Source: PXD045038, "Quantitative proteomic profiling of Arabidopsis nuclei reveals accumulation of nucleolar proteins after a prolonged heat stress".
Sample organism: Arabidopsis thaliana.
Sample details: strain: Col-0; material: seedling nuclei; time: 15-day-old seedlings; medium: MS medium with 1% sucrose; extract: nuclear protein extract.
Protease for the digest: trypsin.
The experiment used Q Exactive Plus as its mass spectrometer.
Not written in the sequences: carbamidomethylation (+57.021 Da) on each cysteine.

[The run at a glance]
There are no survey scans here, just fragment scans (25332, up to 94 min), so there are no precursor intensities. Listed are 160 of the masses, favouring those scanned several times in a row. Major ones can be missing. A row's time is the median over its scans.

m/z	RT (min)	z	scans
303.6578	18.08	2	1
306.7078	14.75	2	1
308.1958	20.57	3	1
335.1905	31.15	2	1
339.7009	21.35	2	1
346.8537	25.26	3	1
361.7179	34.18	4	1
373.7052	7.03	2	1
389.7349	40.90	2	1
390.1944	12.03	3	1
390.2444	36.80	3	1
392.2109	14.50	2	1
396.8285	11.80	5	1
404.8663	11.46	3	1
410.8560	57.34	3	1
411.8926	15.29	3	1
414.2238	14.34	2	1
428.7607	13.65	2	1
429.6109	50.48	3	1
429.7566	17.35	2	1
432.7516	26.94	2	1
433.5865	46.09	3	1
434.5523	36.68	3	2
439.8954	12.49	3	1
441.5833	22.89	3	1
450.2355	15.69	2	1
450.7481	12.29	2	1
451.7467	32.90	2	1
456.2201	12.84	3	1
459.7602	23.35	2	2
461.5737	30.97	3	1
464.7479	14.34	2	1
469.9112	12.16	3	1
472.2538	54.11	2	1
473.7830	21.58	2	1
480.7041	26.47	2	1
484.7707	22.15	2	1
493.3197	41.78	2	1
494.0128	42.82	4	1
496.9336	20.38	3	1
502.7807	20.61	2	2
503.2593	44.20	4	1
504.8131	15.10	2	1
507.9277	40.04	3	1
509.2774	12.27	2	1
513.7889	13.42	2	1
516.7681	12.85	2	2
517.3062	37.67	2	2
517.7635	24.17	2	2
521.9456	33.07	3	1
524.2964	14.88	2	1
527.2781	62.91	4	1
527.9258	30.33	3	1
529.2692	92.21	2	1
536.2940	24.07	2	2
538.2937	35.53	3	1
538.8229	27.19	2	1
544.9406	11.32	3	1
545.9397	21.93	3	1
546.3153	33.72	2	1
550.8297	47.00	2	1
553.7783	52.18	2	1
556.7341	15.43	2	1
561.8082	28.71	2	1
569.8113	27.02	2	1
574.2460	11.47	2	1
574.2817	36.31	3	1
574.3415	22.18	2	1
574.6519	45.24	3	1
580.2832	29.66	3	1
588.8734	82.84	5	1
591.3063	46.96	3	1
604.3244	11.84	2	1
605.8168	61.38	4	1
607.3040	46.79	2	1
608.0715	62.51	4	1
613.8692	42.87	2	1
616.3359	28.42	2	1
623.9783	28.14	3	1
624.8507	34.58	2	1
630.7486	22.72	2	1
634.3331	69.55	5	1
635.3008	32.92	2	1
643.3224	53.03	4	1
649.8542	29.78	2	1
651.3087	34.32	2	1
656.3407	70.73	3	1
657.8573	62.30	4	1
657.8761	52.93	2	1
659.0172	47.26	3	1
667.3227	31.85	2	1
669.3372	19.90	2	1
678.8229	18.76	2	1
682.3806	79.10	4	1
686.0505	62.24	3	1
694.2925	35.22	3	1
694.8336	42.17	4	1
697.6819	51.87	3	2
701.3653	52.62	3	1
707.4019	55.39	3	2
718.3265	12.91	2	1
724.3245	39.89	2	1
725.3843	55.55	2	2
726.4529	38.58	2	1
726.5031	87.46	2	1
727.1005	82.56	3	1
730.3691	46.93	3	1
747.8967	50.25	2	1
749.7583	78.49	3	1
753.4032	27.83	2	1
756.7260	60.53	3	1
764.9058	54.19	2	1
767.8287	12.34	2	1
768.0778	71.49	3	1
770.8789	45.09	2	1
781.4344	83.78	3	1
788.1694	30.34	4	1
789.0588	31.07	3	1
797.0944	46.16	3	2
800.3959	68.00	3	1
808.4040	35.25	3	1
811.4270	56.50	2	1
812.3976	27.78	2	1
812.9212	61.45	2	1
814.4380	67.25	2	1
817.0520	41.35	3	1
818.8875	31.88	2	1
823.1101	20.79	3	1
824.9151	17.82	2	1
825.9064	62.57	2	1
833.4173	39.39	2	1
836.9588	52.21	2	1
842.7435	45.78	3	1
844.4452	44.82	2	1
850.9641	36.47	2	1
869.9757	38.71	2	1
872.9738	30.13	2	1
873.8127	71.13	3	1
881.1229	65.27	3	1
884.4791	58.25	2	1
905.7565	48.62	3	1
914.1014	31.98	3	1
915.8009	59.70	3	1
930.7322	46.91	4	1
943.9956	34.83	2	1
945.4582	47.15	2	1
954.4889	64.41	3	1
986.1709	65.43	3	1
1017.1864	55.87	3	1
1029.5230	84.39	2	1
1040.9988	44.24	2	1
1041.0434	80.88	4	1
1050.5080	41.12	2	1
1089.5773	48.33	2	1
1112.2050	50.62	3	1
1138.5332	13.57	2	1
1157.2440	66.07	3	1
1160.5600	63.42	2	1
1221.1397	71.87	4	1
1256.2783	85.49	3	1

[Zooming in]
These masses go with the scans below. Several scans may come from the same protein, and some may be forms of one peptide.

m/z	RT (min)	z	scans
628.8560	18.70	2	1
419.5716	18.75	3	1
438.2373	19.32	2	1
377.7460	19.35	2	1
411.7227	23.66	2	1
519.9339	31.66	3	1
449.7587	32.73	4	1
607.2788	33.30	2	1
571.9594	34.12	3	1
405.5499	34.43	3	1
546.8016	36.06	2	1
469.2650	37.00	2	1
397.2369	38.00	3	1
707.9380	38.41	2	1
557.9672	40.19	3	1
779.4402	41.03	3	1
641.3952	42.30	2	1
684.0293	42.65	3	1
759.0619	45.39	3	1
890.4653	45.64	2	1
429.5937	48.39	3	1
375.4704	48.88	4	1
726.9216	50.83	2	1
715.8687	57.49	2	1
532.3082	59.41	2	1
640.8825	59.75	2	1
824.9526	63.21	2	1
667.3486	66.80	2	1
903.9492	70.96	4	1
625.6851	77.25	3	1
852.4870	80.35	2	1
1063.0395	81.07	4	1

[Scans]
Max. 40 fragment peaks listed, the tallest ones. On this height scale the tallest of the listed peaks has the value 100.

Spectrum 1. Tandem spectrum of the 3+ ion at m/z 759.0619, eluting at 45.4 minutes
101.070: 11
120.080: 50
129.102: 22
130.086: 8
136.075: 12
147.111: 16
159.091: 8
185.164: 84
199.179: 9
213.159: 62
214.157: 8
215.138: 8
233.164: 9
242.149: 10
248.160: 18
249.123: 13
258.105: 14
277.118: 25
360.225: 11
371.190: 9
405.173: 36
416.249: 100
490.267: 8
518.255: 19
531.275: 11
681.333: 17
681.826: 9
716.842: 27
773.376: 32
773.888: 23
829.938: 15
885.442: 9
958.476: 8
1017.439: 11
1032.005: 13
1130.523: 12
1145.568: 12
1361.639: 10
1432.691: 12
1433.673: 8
Leading candidate: VLFEQIIASEGDNSLKDPATK (prob. 99%)
Assignments: 101.070 -> immonium Q; 120.080 -> immonium F; 129.102 -> y1-H2O; 130.086 -> y1-NH3; 147.111 -> y1; 185.164 -> a2; 213.159 -> b2; 242.149 -> int. QI; 248.160 -> y2; 249.123 -> int. FE-CO; 258.105 -> int. EQ; 277.118 -> int. FE; 360.225 -> b3; 371.190 -> int. EQI; 405.173 -> int. FEQ; 416.249 -> y4; 518.255 -> int. LFEQ; 531.275 -> y5; 681.333 -> y13(2+); 716.842 -> y14(2+); 773.376 -> y15(2+); 829.938 -> y16(2+); 885.442 -> y17-NH3(2+); 958.476 -> y18(2+); 1032.005 -> y19(2+); 1145.568 -> y11; 1361.639 -> y13; 1432.691 -> y14

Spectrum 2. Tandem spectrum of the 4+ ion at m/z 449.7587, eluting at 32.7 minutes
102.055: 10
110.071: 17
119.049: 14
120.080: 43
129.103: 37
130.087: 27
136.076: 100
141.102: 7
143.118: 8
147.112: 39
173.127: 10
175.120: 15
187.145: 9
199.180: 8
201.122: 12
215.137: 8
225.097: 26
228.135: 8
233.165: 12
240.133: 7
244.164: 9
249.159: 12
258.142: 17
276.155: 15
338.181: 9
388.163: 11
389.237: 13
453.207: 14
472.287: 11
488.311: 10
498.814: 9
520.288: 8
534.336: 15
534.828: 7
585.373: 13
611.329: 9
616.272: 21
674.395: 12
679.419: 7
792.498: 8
Leading candidate: YSHLDIAGRPVVVLEK (prob. 99%)
Assignments: 102.055 -> immonium E; 110.071 -> immonium H; 129.103 -> y1-H2O; 130.087 -> y1-NH3; 136.076 -> immonium Y; 147.112 -> y1; 225.097 -> int. SH; 258.142 -> y2-H2O; 276.155 -> y2; 338.181 -> int. SHL; 388.163 -> b3; 389.237 -> y3; 453.207 -> int. SHLD; 488.311 -> y4; 498.814 -> y9(2+); 534.336 -> y10(2+); 616.272 -> b5

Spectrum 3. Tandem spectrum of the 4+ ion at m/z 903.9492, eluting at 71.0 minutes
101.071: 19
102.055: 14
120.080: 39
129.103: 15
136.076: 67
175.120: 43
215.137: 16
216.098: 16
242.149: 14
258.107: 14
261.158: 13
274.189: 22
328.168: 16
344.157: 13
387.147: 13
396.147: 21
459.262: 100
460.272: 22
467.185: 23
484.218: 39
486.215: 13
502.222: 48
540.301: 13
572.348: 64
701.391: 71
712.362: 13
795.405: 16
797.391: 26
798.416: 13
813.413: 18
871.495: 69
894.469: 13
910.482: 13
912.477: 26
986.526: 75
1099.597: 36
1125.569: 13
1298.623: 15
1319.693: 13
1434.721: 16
Leading candidate: no peptide assigned

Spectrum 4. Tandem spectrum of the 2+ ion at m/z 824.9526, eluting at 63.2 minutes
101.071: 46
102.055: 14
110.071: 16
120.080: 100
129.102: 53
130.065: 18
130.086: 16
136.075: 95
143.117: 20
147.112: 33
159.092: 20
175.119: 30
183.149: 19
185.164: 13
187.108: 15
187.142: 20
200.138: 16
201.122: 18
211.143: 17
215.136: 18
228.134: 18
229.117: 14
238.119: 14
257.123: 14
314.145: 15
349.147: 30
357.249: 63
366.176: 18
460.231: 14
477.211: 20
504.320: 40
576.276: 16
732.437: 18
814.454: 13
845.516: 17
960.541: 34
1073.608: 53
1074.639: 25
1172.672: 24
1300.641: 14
Leading candidate: YGQQVIDILDFPIK (prob. 99%)
Assignments: 101.071 -> immonium Q; 120.080 -> immonium F; 129.102 -> y1-H2O; 130.086 -> y1-NH3; 136.075 -> immonium Y; 147.112 -> y1; 183.149 -> int. PI-CO; 200.138 -> int. QV-CO; 201.122 -> int. ID-CO; 211.143 -> int. PI; 228.134 -> int. QV; 229.117 -> int. ID; 257.123 -> int. QQ; 314.145 -> int. GQQ; 349.147 -> b3; 357.249 -> y3; 477.211 -> b4; 504.320 -> y4; 576.276 -> b5; 732.437 -> y6; 845.516 -> y7; 960.541 -> y8; 1073.608 -> y9; 1172.672 -> y10

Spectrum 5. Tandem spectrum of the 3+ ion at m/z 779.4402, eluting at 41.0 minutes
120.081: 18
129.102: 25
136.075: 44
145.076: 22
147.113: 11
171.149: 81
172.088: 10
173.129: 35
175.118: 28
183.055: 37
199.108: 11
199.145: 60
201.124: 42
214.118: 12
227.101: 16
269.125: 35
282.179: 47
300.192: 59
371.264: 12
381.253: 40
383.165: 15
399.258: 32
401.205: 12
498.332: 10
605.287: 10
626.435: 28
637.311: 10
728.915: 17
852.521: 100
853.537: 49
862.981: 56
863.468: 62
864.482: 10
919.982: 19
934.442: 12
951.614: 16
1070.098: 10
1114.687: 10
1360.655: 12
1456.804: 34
Leading candidate: VVTVVNPGNPSGTYVPEPLLKR (prob. 90%)
Assignments: 136.075 -> immonium Y; 171.149 -> a2; 173.129 -> int. VT-CO; 175.118 -> y1; 199.108 -> int. PE-CO; 199.145 -> b2; 201.124 -> int. VT; 214.118 -> int. VN; 227.101 -> int. PE; 269.125 -> int. NPG; 282.179 -> b3-H2O; 300.192 -> b3; 371.264 -> a4; 381.253 -> b4-H2O; 383.165 -> int. NPGN; 399.258 -> b4; 498.332 -> b5; 626.435 -> y5; 728.915 -> y13(2+); 852.521 -> y7; 862.981 -> y16(2+); 863.468 -> b9-NH3; 919.982 -> y17(2+); 951.614 -> y8; 1456.804 -> y13

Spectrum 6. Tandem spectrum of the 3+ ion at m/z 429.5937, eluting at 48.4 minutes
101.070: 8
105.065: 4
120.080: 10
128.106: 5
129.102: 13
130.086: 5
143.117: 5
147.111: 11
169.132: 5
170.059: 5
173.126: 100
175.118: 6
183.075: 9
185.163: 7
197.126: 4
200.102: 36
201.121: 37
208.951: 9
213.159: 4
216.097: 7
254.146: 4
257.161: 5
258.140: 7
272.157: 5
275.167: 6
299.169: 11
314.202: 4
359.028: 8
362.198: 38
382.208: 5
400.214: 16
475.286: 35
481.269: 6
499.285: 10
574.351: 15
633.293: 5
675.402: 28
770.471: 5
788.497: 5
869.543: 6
Leading candidate: SIAQVLTVISQK (prob. 99%)
Assignments: 101.070 -> immonium Q; 129.102 -> y1-H2O; 130.086 -> y1-NH3; 147.111 -> y1; 173.126 -> a2; 185.163 -> int. VL-CO; 200.102 -> int. AQ; 201.121 -> b2; 213.159 -> int. VL; 216.097 -> int. SQ; 254.146 -> b3-H2O; 258.140 -> y2-NH3; 272.157 -> b3; 275.167 -> y2; 299.169 -> int. AQV; 314.202 -> int. VLT; 362.198 -> y3; 382.208 -> b4-H2O; 400.214 -> b4; 475.286 -> y4; 481.269 -> b5-H2O; 499.285 -> b5; 574.351 -> y5; 675.402 -> y6; 770.471 -> y7-H2O; 869.543 -> y8-H2O

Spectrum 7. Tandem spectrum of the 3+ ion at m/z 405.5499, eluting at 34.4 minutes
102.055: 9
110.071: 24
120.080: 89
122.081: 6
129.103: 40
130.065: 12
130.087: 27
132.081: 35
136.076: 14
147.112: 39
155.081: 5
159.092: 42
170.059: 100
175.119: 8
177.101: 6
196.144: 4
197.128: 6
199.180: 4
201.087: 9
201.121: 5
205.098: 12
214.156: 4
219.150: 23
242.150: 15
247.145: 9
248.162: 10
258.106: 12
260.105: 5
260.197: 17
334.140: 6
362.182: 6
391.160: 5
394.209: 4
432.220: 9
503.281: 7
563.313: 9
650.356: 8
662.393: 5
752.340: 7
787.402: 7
Leading candidate: WQLHFNEIK (prob. 99%)
Assignments: 102.055 -> immonium E; 110.071 -> immonium H; 120.080 -> immonium F; 129.103 -> y1-H2O; 130.087 -> y1-NH3; 147.112 -> y1; 159.092 -> immonium W; 260.197 -> y2; 391.160 -> int. FNE; 394.209 -> y6(2+); 503.281 -> y4; 650.356 -> y5; 787.402 -> y6

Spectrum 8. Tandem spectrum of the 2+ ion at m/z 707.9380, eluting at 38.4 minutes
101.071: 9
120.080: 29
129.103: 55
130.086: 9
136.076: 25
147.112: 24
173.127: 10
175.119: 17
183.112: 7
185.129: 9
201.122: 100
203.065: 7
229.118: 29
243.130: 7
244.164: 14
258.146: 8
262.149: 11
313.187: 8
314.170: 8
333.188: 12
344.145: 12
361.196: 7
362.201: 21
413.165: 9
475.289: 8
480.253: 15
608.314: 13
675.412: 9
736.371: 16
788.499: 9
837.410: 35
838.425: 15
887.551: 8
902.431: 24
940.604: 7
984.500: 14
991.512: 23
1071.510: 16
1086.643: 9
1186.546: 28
Leading candidate: not identified
Several fragments fit a peptide of similar m/z: DIDSFTQQFASR (2+), giving 175.119 -> y1; 229.118 -> b2; 262.149 -> y2; 333.188 -> y3; 344.145 -> b3; 608.314 -> y5; 736.371 -> y6; 1186.546 -> y10

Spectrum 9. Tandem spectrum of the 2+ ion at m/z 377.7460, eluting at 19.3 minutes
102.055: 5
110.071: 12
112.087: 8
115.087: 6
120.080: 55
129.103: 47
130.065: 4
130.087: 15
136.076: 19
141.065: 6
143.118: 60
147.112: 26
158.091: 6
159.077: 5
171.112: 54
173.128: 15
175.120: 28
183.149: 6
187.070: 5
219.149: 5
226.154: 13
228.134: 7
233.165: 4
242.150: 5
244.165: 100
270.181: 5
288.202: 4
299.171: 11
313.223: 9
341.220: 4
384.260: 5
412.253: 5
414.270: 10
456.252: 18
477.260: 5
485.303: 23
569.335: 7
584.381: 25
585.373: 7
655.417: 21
Leading candidate: VAVAGIPK (prob. 99%)
Assignments: 129.103 -> y1-H2O; 130.087 -> y1-NH3; 143.118 -> a2; 147.112 -> y1; 171.112 -> b2; 226.154 -> y2-H2O; 228.134 -> int. VAG; 242.150 -> int. AVA; 244.165 -> y2; 270.181 -> b3; 299.171 -> int. AVAG; 313.223 -> a4; 341.220 -> b4; 414.270 -> y4; 485.303 -> y5; 584.381 -> y6; 655.417 -> y7

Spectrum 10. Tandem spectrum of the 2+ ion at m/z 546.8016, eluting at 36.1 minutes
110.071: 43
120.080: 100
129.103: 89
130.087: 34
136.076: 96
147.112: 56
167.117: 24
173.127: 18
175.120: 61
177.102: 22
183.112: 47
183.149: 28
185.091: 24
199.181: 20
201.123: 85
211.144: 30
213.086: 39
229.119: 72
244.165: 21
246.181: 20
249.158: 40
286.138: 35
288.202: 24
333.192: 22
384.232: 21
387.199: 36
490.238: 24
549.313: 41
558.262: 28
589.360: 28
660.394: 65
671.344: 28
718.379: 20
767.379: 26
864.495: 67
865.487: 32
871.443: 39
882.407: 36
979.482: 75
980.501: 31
Leading candidate: LDGFATELVK (prob. 99%)
Assignments: 120.080 -> immonium F; 129.103 -> y1-H2O; 130.087 -> y1-NH3; 147.112 -> y1; 201.123 -> a2; 229.119 -> b2; 246.181 -> y2; 286.138 -> b3; 589.360 -> y5; 660.394 -> y6; 864.495 -> y8

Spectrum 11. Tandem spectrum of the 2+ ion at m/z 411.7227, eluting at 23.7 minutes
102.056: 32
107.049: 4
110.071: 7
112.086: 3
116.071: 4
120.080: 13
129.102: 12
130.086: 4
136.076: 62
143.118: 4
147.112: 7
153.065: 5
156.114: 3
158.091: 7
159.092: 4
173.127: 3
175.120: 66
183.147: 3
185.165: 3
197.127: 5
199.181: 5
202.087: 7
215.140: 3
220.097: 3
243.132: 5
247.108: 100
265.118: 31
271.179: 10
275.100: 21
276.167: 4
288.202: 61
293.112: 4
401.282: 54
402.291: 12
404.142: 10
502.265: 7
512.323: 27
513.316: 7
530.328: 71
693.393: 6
Leading candidate: [Acetyl]-SYKPSAK (prob. 85%)
Assignments: 102.056 -> a1; 129.102 -> y1-H2O; 130.086 -> y1-NH3; 136.076 -> immonium Y; 147.112 -> y1; 265.118 -> a2; 275.100 -> b2-H2O; 293.112 -> b2; 512.323 -> y5-H2O; 530.328 -> y5; 693.393 -> y6

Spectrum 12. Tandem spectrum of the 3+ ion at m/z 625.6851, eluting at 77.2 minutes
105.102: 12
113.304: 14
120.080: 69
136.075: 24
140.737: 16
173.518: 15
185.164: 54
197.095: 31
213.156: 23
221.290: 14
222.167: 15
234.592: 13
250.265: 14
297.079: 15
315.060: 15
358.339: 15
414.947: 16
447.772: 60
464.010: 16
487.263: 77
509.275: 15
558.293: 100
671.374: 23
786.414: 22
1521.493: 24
Leading candidate: LVLSPFTLAFDIAGSAPR (prob. 90%)
Assignments: 120.080 -> immonium F; 185.164 -> a2; 213.156 -> b2; 487.263 -> y5; 558.293 -> y6; 671.374 -> y7; 786.414 -> y8

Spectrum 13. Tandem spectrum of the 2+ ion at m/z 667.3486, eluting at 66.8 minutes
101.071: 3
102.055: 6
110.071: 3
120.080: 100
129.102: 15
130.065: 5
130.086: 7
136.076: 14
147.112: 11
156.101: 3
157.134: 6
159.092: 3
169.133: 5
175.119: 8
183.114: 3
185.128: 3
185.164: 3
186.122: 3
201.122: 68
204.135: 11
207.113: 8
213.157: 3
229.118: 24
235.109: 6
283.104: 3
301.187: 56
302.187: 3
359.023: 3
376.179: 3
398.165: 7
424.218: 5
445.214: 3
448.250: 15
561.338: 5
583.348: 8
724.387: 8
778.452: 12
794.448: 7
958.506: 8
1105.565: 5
Leading candidate: DIFSFYLFPGK (prob. 99%)
Assignments: 120.080 -> immonium F; 129.102 -> y1-H2O; 130.086 -> y1-NH3; 136.076 -> immonium Y; 147.112 -> y1; 186.122 -> y2-H2O; 201.122 -> a2; 204.135 -> y2; 207.113 -> int. FS-CO; 229.118 -> b2; 235.109 -> int. FS; 301.187 -> y3; 445.214 -> b4-H2O; 448.250 -> y4; 561.338 -> y5; 958.506 -> y8; 1105.565 -> y9

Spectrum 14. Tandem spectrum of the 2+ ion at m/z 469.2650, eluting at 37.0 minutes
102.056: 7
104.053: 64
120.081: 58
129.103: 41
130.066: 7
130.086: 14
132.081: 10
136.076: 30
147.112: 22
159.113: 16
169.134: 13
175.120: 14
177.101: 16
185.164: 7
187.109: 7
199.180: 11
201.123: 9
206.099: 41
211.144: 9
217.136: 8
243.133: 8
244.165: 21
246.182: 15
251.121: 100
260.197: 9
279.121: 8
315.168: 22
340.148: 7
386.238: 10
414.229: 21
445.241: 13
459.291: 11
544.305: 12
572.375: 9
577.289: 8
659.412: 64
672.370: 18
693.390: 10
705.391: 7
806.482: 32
Leading candidate: MFSLNVVK (prob. 99%)
Assignments: 104.053 -> immonium M; 120.081 -> immonium F; 129.103 -> y1-H2O; 130.086 -> y1-NH3; 147.112 -> y1; 201.123 -> int. SL; 246.182 -> y2; 251.121 -> a2; 279.121 -> b2; 315.168 -> int. SLN; 459.291 -> y4; 572.375 -> y5; 659.412 -> y6; 806.482 -> y7

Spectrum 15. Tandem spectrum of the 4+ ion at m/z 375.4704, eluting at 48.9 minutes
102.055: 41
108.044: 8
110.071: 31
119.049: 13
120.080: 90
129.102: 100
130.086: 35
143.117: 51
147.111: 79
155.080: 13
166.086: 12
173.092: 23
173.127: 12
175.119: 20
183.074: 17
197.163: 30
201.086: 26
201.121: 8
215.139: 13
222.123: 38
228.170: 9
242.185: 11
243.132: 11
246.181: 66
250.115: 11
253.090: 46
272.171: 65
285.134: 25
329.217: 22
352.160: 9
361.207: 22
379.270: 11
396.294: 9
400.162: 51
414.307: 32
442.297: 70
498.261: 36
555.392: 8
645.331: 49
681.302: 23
Leading candidate: KLSILEAVFHDVK (prob. 99%)
Assignments: 102.055 -> immonium E; 110.071 -> immonium H; 120.080 -> immonium F; 129.102 -> y1-H2O; 130.086 -> y1-NH3; 147.111 -> y1; 173.092 -> int. EA-CO; 173.127 -> int. LS-CO; 183.074 -> int. EA-H2O; 201.086 -> int. EA; 201.121 -> int. LS; 215.139 -> int. LE-CO; 228.170 -> y2-H2O; 242.185 -> b2; 243.132 -> int. LE; 246.181 -> y2; 253.090 -> int. HD; 285.134 -> int. FH; 329.217 -> b3; 352.160 -> int. HDV; 361.207 -> y3; 400.162 -> int. FHD; 414.307 -> a4; 442.297 -> b4; 498.261 -> y4; 555.392 -> b5; 645.331 -> y5

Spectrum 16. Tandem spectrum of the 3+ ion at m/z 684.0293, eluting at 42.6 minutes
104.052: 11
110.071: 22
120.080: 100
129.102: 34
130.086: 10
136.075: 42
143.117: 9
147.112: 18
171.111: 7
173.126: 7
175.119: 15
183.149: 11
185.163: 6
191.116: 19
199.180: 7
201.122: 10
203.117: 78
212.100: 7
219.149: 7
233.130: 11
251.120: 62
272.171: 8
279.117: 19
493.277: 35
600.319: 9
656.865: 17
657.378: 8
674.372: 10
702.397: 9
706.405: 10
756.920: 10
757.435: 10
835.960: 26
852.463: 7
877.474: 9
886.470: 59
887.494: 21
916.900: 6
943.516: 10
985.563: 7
Leading candidate: FMTGTTVLVDGAQSLTRPR (prob. 99%)
Assignments: 104.052 -> immonium M; 120.080 -> immonium F; 173.126 -> int. TV-CO; 175.119 -> y1; 201.122 -> int. TV; 251.120 -> a2; 272.171 -> y2; 279.117 -> b2; 493.277 -> y9(2+); 600.319 -> y11(2+); 656.865 -> y12(2+); 706.405 -> y13(2+); 756.920 -> y14(2+); 835.960 -> y16(2+); 877.474 -> y17-H2O(2+); 886.470 -> y17(2+); 985.563 -> y9

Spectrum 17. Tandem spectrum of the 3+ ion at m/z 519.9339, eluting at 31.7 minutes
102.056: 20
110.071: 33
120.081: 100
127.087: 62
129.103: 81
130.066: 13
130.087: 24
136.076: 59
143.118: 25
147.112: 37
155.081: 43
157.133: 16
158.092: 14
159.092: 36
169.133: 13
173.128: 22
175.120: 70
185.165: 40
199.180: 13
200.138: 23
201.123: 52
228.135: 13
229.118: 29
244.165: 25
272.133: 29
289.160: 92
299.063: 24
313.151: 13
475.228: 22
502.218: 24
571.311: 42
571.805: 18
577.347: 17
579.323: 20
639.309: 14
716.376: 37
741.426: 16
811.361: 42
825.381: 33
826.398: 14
Leading candidate: GPFDPSQIHYIQR (prob. 90%)
Assignments: 110.071 -> immonium H; 120.081 -> immonium F; 127.087 -> a2; 136.076 -> immonium Y; 155.081 -> b2; 158.092 -> y1-NH3; 175.120 -> y1; 313.151 -> int. PSQ; 571.311 -> y9(2+); 579.323 -> y4; 716.376 -> y5; 825.381 -> b8-NH3

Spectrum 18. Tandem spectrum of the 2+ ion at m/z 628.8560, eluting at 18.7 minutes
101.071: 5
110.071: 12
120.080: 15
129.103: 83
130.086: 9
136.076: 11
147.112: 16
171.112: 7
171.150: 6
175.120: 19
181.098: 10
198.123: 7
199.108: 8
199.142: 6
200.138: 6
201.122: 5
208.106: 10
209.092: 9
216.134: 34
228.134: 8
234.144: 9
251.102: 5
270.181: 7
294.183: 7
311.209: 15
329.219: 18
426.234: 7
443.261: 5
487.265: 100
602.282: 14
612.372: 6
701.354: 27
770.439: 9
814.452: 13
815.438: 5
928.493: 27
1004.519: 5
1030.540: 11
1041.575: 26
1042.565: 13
Leading candidate: SKLNLVDPQSR (prob. 99%)
Assignments: 101.071 -> immonium Q; 175.120 -> y1; 198.123 -> b2-H2O; 199.108 -> b2-NH3; 200.138 -> int. LN-CO; 216.134 -> b2; 228.134 -> int. LN; 311.209 -> b3-H2O; 329.219 -> b3; 426.234 -> b4-NH3; 443.261 -> b4; 487.265 -> y4; 602.282 -> y5; 701.354 -> y6; 770.439 -> b7; 814.452 -> y7; 928.493 -> y8; 1041.575 -> y9

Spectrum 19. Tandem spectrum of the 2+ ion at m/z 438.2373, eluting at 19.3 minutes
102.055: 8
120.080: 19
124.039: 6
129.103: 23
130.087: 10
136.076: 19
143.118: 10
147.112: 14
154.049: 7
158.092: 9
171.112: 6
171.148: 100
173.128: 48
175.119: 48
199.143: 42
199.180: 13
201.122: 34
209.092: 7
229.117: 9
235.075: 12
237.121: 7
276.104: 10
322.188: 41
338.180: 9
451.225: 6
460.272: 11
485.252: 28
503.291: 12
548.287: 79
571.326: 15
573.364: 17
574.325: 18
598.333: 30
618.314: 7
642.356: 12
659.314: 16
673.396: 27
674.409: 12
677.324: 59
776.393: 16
Leading candidate: VVEPEFR (prob. 99%)
Assignments: 102.055 -> immonium E; 120.080 -> immonium F; 158.092 -> y1-NH3; 171.148 -> a2; 175.119 -> y1; 199.143 -> b2; 201.122 -> int. VE-CO; 229.117 -> int. VE; 322.188 -> y2; 451.225 -> y3; 548.287 -> y4; 659.314 -> y5-H2O; 677.324 -> y5; 776.393 -> y6

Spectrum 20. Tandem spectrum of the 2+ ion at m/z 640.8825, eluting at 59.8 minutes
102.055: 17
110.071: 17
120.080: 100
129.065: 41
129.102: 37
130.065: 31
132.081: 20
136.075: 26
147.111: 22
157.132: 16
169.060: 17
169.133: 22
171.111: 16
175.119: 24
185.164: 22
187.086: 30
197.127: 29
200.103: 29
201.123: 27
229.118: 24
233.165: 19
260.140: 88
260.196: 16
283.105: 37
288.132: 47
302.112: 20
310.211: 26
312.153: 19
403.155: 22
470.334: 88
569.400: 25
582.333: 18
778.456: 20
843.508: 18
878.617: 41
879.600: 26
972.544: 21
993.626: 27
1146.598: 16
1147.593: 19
Leading candidate: TWDPVIVPLLK (prob. 99%)
Assignments: 129.102 -> y1-H2O; 147.111 -> y1; 260.140 -> a2; 260.196 -> y2; 288.132 -> b2; 310.211 -> int. PVI; 312.153 -> int. DPV; 403.155 -> b3; 470.334 -> y4; 569.400 -> y5; 878.617 -> y8; 993.626 -> y9

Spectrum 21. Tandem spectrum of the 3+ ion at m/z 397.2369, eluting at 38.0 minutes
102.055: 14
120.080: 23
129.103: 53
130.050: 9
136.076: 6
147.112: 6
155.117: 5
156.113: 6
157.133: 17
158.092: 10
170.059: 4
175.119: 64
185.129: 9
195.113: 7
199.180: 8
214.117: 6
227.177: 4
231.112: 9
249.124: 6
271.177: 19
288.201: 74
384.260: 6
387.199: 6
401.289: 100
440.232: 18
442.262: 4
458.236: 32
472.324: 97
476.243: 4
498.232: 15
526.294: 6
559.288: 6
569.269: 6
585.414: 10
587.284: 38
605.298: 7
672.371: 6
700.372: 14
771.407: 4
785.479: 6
Leading candidate: EFKAELALLR (prob. 99%)
Assignments: 102.055 -> a1; 120.080 -> immonium F; 157.133 -> int. LA-CO; 158.092 -> y1-NH3; 175.119 -> y1; 185.129 -> int. LA; 199.180 -> int. LL-CO; 227.177 -> int. LL; 249.124 -> a2; 271.177 -> y2-NH3; 288.201 -> y2; 384.260 -> y3-NH3; 387.199 -> b3-H2O; 401.289 -> y3; 458.236 -> b4-H2O; 472.324 -> y4; 476.243 -> b4; 585.414 -> y5; 587.284 -> b5-H2O; 605.298 -> b5; 700.372 -> b6-H2O; 771.407 -> b7-H2O; 785.479 -> y7

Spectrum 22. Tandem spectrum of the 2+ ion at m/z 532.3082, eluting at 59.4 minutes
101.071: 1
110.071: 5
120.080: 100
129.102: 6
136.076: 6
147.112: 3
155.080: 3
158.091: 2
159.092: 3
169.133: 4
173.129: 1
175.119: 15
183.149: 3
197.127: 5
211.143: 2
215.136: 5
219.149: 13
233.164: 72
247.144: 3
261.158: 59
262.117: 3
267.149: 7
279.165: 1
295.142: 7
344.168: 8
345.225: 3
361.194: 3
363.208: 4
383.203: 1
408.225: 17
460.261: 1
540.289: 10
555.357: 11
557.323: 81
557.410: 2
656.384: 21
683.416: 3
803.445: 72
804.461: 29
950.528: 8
Leading candidate: LFFVPVWR (prob. 99%)
Assignments: 120.080 -> immonium F; 158.091 -> y1-NH3; 159.092 -> immonium W; 169.133 -> int. VP-CO; 175.119 -> y1; 197.127 -> int. VP; 219.149 -> int. FV-CO; 233.164 -> a2; 247.144 -> int. FV; 261.158 -> b2; 267.149 -> int. FF-CO; 279.165 -> y4(2+); 295.142 -> int. FF; 344.168 -> y2-NH3; 361.194 -> y2; 383.203 -> int. PVW; 408.225 -> b3; 460.261 -> y3; 540.289 -> y4-NH3; 557.323 -> y4; 656.384 -> y5; 803.445 -> y6; 950.528 -> y7

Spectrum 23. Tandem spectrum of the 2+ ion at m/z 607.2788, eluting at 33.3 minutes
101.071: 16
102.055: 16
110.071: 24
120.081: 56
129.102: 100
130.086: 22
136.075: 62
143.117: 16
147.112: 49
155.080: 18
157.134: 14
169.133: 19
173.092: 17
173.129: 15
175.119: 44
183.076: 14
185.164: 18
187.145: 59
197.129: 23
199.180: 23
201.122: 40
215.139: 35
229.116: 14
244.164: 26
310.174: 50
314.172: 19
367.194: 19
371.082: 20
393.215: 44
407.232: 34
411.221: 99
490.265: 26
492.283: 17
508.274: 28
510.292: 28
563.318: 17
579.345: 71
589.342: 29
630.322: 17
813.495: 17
Leading candidate: no peptide assigned

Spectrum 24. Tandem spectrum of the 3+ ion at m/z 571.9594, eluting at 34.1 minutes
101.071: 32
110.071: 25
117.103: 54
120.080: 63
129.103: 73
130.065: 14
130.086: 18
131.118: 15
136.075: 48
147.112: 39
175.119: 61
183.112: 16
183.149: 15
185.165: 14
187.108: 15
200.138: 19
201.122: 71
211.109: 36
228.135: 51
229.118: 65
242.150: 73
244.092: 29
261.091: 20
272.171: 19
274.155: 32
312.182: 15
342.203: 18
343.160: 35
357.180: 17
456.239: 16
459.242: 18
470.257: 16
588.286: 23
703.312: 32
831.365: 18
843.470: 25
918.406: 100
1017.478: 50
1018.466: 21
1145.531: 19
Leading candidate: VQDILQVSQDEFHR (prob. 99%)
Assignments: 101.071 -> immonium Q; 110.071 -> immonium H; 120.080 -> immonium F; 175.119 -> y1; 187.108 -> int. VS; 200.138 -> a2; 201.122 -> int. DI-CO; 211.109 -> b2-NH3; 228.135 -> b2; 229.118 -> int. DI; 242.150 -> int. LQ; 244.092 -> int. QD; 312.182 -> y2; 342.203 -> int. DIL; 343.160 -> b3; 456.239 -> b4; 459.242 -> y3; 470.257 -> int. QDIL; 588.286 -> y4; 703.312 -> y5; 831.365 -> y6; 918.406 -> y7; 1017.478 -> y8; 1145.531 -> y9

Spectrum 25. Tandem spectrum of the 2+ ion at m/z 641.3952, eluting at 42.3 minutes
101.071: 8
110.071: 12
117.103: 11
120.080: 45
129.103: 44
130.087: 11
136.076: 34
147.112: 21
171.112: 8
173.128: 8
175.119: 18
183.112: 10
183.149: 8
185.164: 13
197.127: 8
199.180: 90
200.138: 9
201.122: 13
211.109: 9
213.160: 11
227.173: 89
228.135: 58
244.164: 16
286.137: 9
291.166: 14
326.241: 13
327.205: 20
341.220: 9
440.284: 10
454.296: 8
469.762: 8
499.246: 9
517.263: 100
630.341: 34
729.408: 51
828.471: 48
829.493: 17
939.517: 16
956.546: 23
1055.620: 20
Leading candidate: LIVQVVLPEGSK (prob. 99%)
Assignments: 101.071 -> immonium Q; 129.103 -> y1-H2O; 130.087 -> y1-NH3; 147.112 -> y1; 185.164 -> int. IV-CO; 199.180 -> a2; 200.138 -> int. VQ-CO; 213.160 -> int. IV; 227.173 -> b2; 228.135 -> int. VQ; 291.166 -> y3; 326.241 -> b3; 440.284 -> int. IVQV; 454.296 -> b4; 469.762 -> y9-H2O(2+); 499.246 -> y5-H2O; 517.263 -> y5; 630.341 -> y6; 729.408 -> y7; 828.471 -> y8; 939.517 -> y9-NH3; 956.546 -> y9; 1055.620 -> y10

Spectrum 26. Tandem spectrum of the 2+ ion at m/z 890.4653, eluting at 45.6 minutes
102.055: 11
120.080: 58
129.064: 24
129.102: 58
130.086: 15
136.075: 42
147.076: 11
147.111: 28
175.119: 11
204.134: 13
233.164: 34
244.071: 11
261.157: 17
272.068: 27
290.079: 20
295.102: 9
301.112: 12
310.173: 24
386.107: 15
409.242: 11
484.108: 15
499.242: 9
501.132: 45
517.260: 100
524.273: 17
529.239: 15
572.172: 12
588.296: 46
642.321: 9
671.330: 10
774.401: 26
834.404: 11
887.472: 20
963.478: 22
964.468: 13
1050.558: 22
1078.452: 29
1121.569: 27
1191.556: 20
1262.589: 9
Leading candidate: FLGNNLAYLSVAPSEGK (prob. 99%)
Assignments: 102.055 -> immonium E; 120.080 -> immonium F; 129.102 -> y1-H2O; 130.086 -> y1-NH3; 136.075 -> immonium Y; 147.111 -> y1; 204.134 -> y2; 233.164 -> a2; 261.157 -> b2; 499.242 -> y5-H2O; 517.260 -> y5; 529.239 -> b5-NH3; 588.296 -> y6; 642.321 -> b6-NH3; 774.401 -> y8; 887.472 -> y9; 1050.558 -> y10; 1121.569 -> y11
Likely co-fragmented peptide: ECNDALDEYFDVYK (2+), giving 290.079 -> b2; 310.173 -> y2; 409.242 -> y3; 834.404 -> y6; 1191.556 -> y9; 1262.589 -> y10

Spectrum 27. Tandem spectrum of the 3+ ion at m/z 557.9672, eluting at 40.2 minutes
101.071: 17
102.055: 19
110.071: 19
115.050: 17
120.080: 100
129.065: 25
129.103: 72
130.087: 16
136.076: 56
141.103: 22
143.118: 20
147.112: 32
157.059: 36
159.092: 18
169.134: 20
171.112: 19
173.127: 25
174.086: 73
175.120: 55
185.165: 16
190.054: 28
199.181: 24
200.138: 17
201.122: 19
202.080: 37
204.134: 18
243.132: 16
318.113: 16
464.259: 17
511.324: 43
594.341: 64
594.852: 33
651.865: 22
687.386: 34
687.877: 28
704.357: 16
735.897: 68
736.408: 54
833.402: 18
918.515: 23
Leading candidate: NSPADIRPVLASFER (prob. 90%)
Assignments: 102.055 -> immonium E; 120.080 -> immonium F; 174.086 -> a2; 175.120 -> y1; 202.080 -> b2; 594.341 -> y10(2+); 651.865 -> y11(2+); 687.386 -> y12(2+); 735.897 -> y13(2+); 918.515 -> y8

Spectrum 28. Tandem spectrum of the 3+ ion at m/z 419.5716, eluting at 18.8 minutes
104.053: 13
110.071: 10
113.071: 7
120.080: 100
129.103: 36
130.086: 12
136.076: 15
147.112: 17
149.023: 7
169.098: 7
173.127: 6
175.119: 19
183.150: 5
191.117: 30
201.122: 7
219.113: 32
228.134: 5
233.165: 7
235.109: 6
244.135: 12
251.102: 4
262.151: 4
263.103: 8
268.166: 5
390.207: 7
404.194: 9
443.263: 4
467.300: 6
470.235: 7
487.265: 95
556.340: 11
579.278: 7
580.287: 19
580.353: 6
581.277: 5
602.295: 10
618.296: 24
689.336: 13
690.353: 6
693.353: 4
Same neutral mass as scan 18, at another charge and at about the same time. Shared peaks include that scan's b4, y1, y4 and y5.
Leading candidate: SKLNLVDPQSR (prob. 99%)
Assignments: 175.119 -> y1; 244.135 -> y4(2+); 262.151 -> y2; 390.207 -> y3; 443.263 -> b4; 470.235 -> y4-NH3; 487.265 -> y4; 556.340 -> b5; 602.295 -> y5

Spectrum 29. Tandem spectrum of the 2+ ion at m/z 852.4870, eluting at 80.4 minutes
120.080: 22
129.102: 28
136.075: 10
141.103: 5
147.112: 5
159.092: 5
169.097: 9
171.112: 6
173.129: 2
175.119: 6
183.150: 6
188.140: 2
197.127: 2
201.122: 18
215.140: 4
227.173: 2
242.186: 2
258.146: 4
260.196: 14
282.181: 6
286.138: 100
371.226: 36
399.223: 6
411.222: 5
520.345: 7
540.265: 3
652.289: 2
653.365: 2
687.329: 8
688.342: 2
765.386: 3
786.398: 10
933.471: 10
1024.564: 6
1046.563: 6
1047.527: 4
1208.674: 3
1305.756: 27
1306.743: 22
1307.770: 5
Leading candidate: IGDIPAIEEFVFLKL (prob. 99%)
Assignments: 120.080 -> immonium F; 141.103 -> int. PA-CO; 169.097 -> int. PA; 171.112 -> b2; 242.186 -> y2-H2O; 258.146 -> a3; 260.196 -> y2; 282.181 -> int. IPA; 286.138 -> b3; 371.226 -> a4; 399.223 -> b4; 411.222 -> int. PAIE; 520.345 -> y4; 540.265 -> int. PAIEE; 653.365 -> y11(2+); 687.329 -> int. PAIEEF; 1024.564 -> y8; 1208.674 -> y10; 1305.756 -> y11

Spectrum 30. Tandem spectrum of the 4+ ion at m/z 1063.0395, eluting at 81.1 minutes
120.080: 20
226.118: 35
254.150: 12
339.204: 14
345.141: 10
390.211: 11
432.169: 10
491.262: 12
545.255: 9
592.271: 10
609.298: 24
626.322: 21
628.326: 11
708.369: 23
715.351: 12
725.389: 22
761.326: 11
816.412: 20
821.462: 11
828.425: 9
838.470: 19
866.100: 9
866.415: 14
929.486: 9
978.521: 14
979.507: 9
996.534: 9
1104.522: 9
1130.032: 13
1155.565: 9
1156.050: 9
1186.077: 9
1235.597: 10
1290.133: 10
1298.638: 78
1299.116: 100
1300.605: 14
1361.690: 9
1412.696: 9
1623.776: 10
Leading candidate: VGNQNLVLGTLSTENIPQLFCDLVFDKEFELSHTWGK (prob. 90%)
Assignments: 120.080 -> immonium F; 226.118 -> int. PQ; 339.204 -> int. IPQ; 345.141 -> int. TEN; 390.211 -> y3; 432.169 -> int. STEN; 491.262 -> y4; 609.298 -> b6-NH3; 626.322 -> b6; 628.326 -> y5; 708.369 -> b7-NH3; 715.351 -> y6; 725.389 -> b7; 761.326 -> int. PQLFCD; 821.462 -> b8-NH3; 828.425 -> y7; 838.470 -> b8; 866.100 -> y21(3+); 978.521 -> b10-H2O; 979.507 -> b10-NH3; 996.534 -> b10; 1186.077 -> y19(2+); 1290.133 -> y21-NH3(2+); 1298.638 -> y21(2+); 1361.690 -> y11; 1623.776 -> y13

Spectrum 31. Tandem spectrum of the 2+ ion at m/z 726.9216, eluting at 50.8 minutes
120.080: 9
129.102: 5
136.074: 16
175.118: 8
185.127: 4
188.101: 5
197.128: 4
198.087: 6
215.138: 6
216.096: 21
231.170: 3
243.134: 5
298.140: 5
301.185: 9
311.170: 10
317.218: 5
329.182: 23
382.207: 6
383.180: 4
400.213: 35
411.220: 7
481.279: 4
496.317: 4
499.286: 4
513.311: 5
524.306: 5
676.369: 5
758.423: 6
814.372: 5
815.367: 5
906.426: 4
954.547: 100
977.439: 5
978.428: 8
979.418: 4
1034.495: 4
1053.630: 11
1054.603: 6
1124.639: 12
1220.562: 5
Leading candidate: NTLAVPVGGWAVIR (prob. 90%)
Assignments: 175.118 -> y1; 185.127 -> int. LA; 188.101 -> a2; 197.128 -> int. VP; 198.087 -> b2-H2O; 215.138 -> int. TL; 216.096 -> b2; 301.185 -> a3; 311.170 -> b3-H2O; 329.182 -> b3; 382.207 -> b4-H2O; 400.213 -> b4; 481.279 -> b5-H2O; 499.286 -> b5; 758.423 -> y7; 954.547 -> y9; 1053.630 -> y10; 1124.639 -> y11

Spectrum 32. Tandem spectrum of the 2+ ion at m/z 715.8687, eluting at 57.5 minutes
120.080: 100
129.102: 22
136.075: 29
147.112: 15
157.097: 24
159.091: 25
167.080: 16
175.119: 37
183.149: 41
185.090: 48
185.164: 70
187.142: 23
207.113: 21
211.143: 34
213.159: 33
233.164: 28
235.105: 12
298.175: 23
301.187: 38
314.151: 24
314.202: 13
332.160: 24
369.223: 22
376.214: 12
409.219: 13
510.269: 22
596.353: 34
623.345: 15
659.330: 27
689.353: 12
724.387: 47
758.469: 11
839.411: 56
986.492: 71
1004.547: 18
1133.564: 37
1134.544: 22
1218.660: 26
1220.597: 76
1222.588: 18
Leading candidate: LPSFFDTLTAYR (prob. 99%)
Assignments: 120.080 -> immonium F; 136.075 -> immonium Y; 157.097 -> int. PS-CO; 167.080 -> int. PS-H2O; 175.119 -> y1; 183.149 -> a2; 185.090 -> int. PS; 211.143 -> b2; 298.175 -> b3; 314.151 -> int. PSF-H2O; 332.160 -> int. PSF; 409.219 -> y3; 510.269 -> y4; 623.345 -> y5; 659.330 -> y11(2+); 724.387 -> y6; 839.411 -> y7; 986.492 -> y8; 1133.564 -> y9; 1220.597 -> y10

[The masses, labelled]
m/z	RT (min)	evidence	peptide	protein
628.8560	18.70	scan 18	SKLNLVDPQSR	LAC7
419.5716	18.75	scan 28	SKLNLVDPQSR	LAC7
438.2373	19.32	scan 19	VVEPEFR	At1g44414 (Q94LA6)
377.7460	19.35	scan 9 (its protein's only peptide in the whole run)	VAVAGIPK	PFK6 (or a close relative) (rests on one peptide)
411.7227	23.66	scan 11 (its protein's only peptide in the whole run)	[Acetyl]-SYKPSAK	IMPA6 (rests on one peptide)
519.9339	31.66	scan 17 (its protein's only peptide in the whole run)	GPFDPSQIHYIQR	DUF7734 domain-containing protein (A0A1P8AX61) (rests on one peptide)
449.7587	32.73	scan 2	YSHLDIAGRPVVVLEK	OST1A
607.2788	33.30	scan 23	unknown	-
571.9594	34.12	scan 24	VQDILQVSQDEFHR	F28J7.36
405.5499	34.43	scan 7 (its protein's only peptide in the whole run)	WQLHFNEIK	TRX2 (rests on one peptide)
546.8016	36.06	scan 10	LDGFATELVK	ISS1
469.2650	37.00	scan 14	MFSLNVVK	LAC7
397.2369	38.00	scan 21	EFKAELALLR	RPL35B (or a close relative)
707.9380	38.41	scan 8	unknown	-
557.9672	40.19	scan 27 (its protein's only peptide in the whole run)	NSPADIRPVLASFER	TIM50 (rests on one peptide)
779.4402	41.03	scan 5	VVTVVNPGNPSGTYVPEPLLKR	ISS1
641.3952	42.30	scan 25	LIVQVVLPEGSK	OST1A
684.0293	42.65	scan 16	FMTGTTVLVDGAQSLTRPR	F28J7.36
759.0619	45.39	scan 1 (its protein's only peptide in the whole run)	VLFEQIIASEGDNSLKDPATK	ACD11 (rests on one peptide)
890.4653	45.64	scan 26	FLGNNLAYLSVAPSEGK	OST1A
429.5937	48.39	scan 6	SIAQVLTVISQK	RPL35B (or a close relative)
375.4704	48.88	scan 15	KLSILEAVFHDVK	LAC7
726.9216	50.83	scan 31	NTLAVPVGGWAVIR	LAC7
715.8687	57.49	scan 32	LPSFFDTLTAYR	LAC7
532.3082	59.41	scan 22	LFFVPVWR	At1g44414 (Q94LA6)
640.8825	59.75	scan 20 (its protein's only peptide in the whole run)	TWDPVIVPLLK	At2g01630 (rests on one peptide)
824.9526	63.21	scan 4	YGQQVIDILDFPIK	AtTam37 zinc finger domain-containing protein (Q9FN40)
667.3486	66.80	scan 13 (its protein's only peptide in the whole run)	DIFSFYLFPGK	hypothetical protein (A0A7G2DWH1) (rests on one peptide)
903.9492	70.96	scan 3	unknown	-
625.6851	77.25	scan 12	LVLSPFTLAFDIAGSAPR	AtTam37 zinc finger domain-containing protein (Q9FN40)
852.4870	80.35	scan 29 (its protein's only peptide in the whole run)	IGDIPAIEEFVFLKL	PGDH3 (rests on one peptide)
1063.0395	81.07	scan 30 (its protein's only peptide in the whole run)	VGNQNLVLGTLSTENIPQLFCDLVFDKEFELSHTWGK	HDT1 (rests on one peptide)

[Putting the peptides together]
- Scans 2, 25 and 26: 3 peptides of Dolichyl-diphosphooligosaccharide--protein glycosyltransferase subunit 1A (OST1A, Q9SFX3). These scans cover residues 69-85, 367-378 and 396-411 of its 614 residues.
- Scans 4 and 12: 2 peptides of AtTam37 zinc finger domain-containing protein (Q9FN40). These scans cover residues 27-58 of its 475 residues.
- Scans 5 and 10: 2 peptides of Aromatic aminotransferase ISS1 (ISS1, Q9C969). These scans cover residues 168-189 and 251-260 of its 394 residues.
- Scans 6 and 21: 2 peptides of Large ribosomal subunit protein uL29y (RPL35B, O80626). These scans cover residues 23-32 and 53-64 of its 123 residues. Each could also come from a close relative.
- Scans 14, 15, 18, 28, 31 and 32: 5 peptides of Laccase-7 (LAC7, Q9SR40). These scans cover residues 208-215, 324-335, 394-406 and 494-518 of its 567 residues.
- Scans 16 and 24: 2 peptides of F28J7.36 protein (F28J7.36, Q9SGI2). These scans cover residues 130-143 and 273-291 of its 296 residues.
- Scans 19 and 22: 2 peptides of At1g44414 (At1g44414, Q94LA6). These scans cover residues 42-49 and 86-92 of its 101 residues.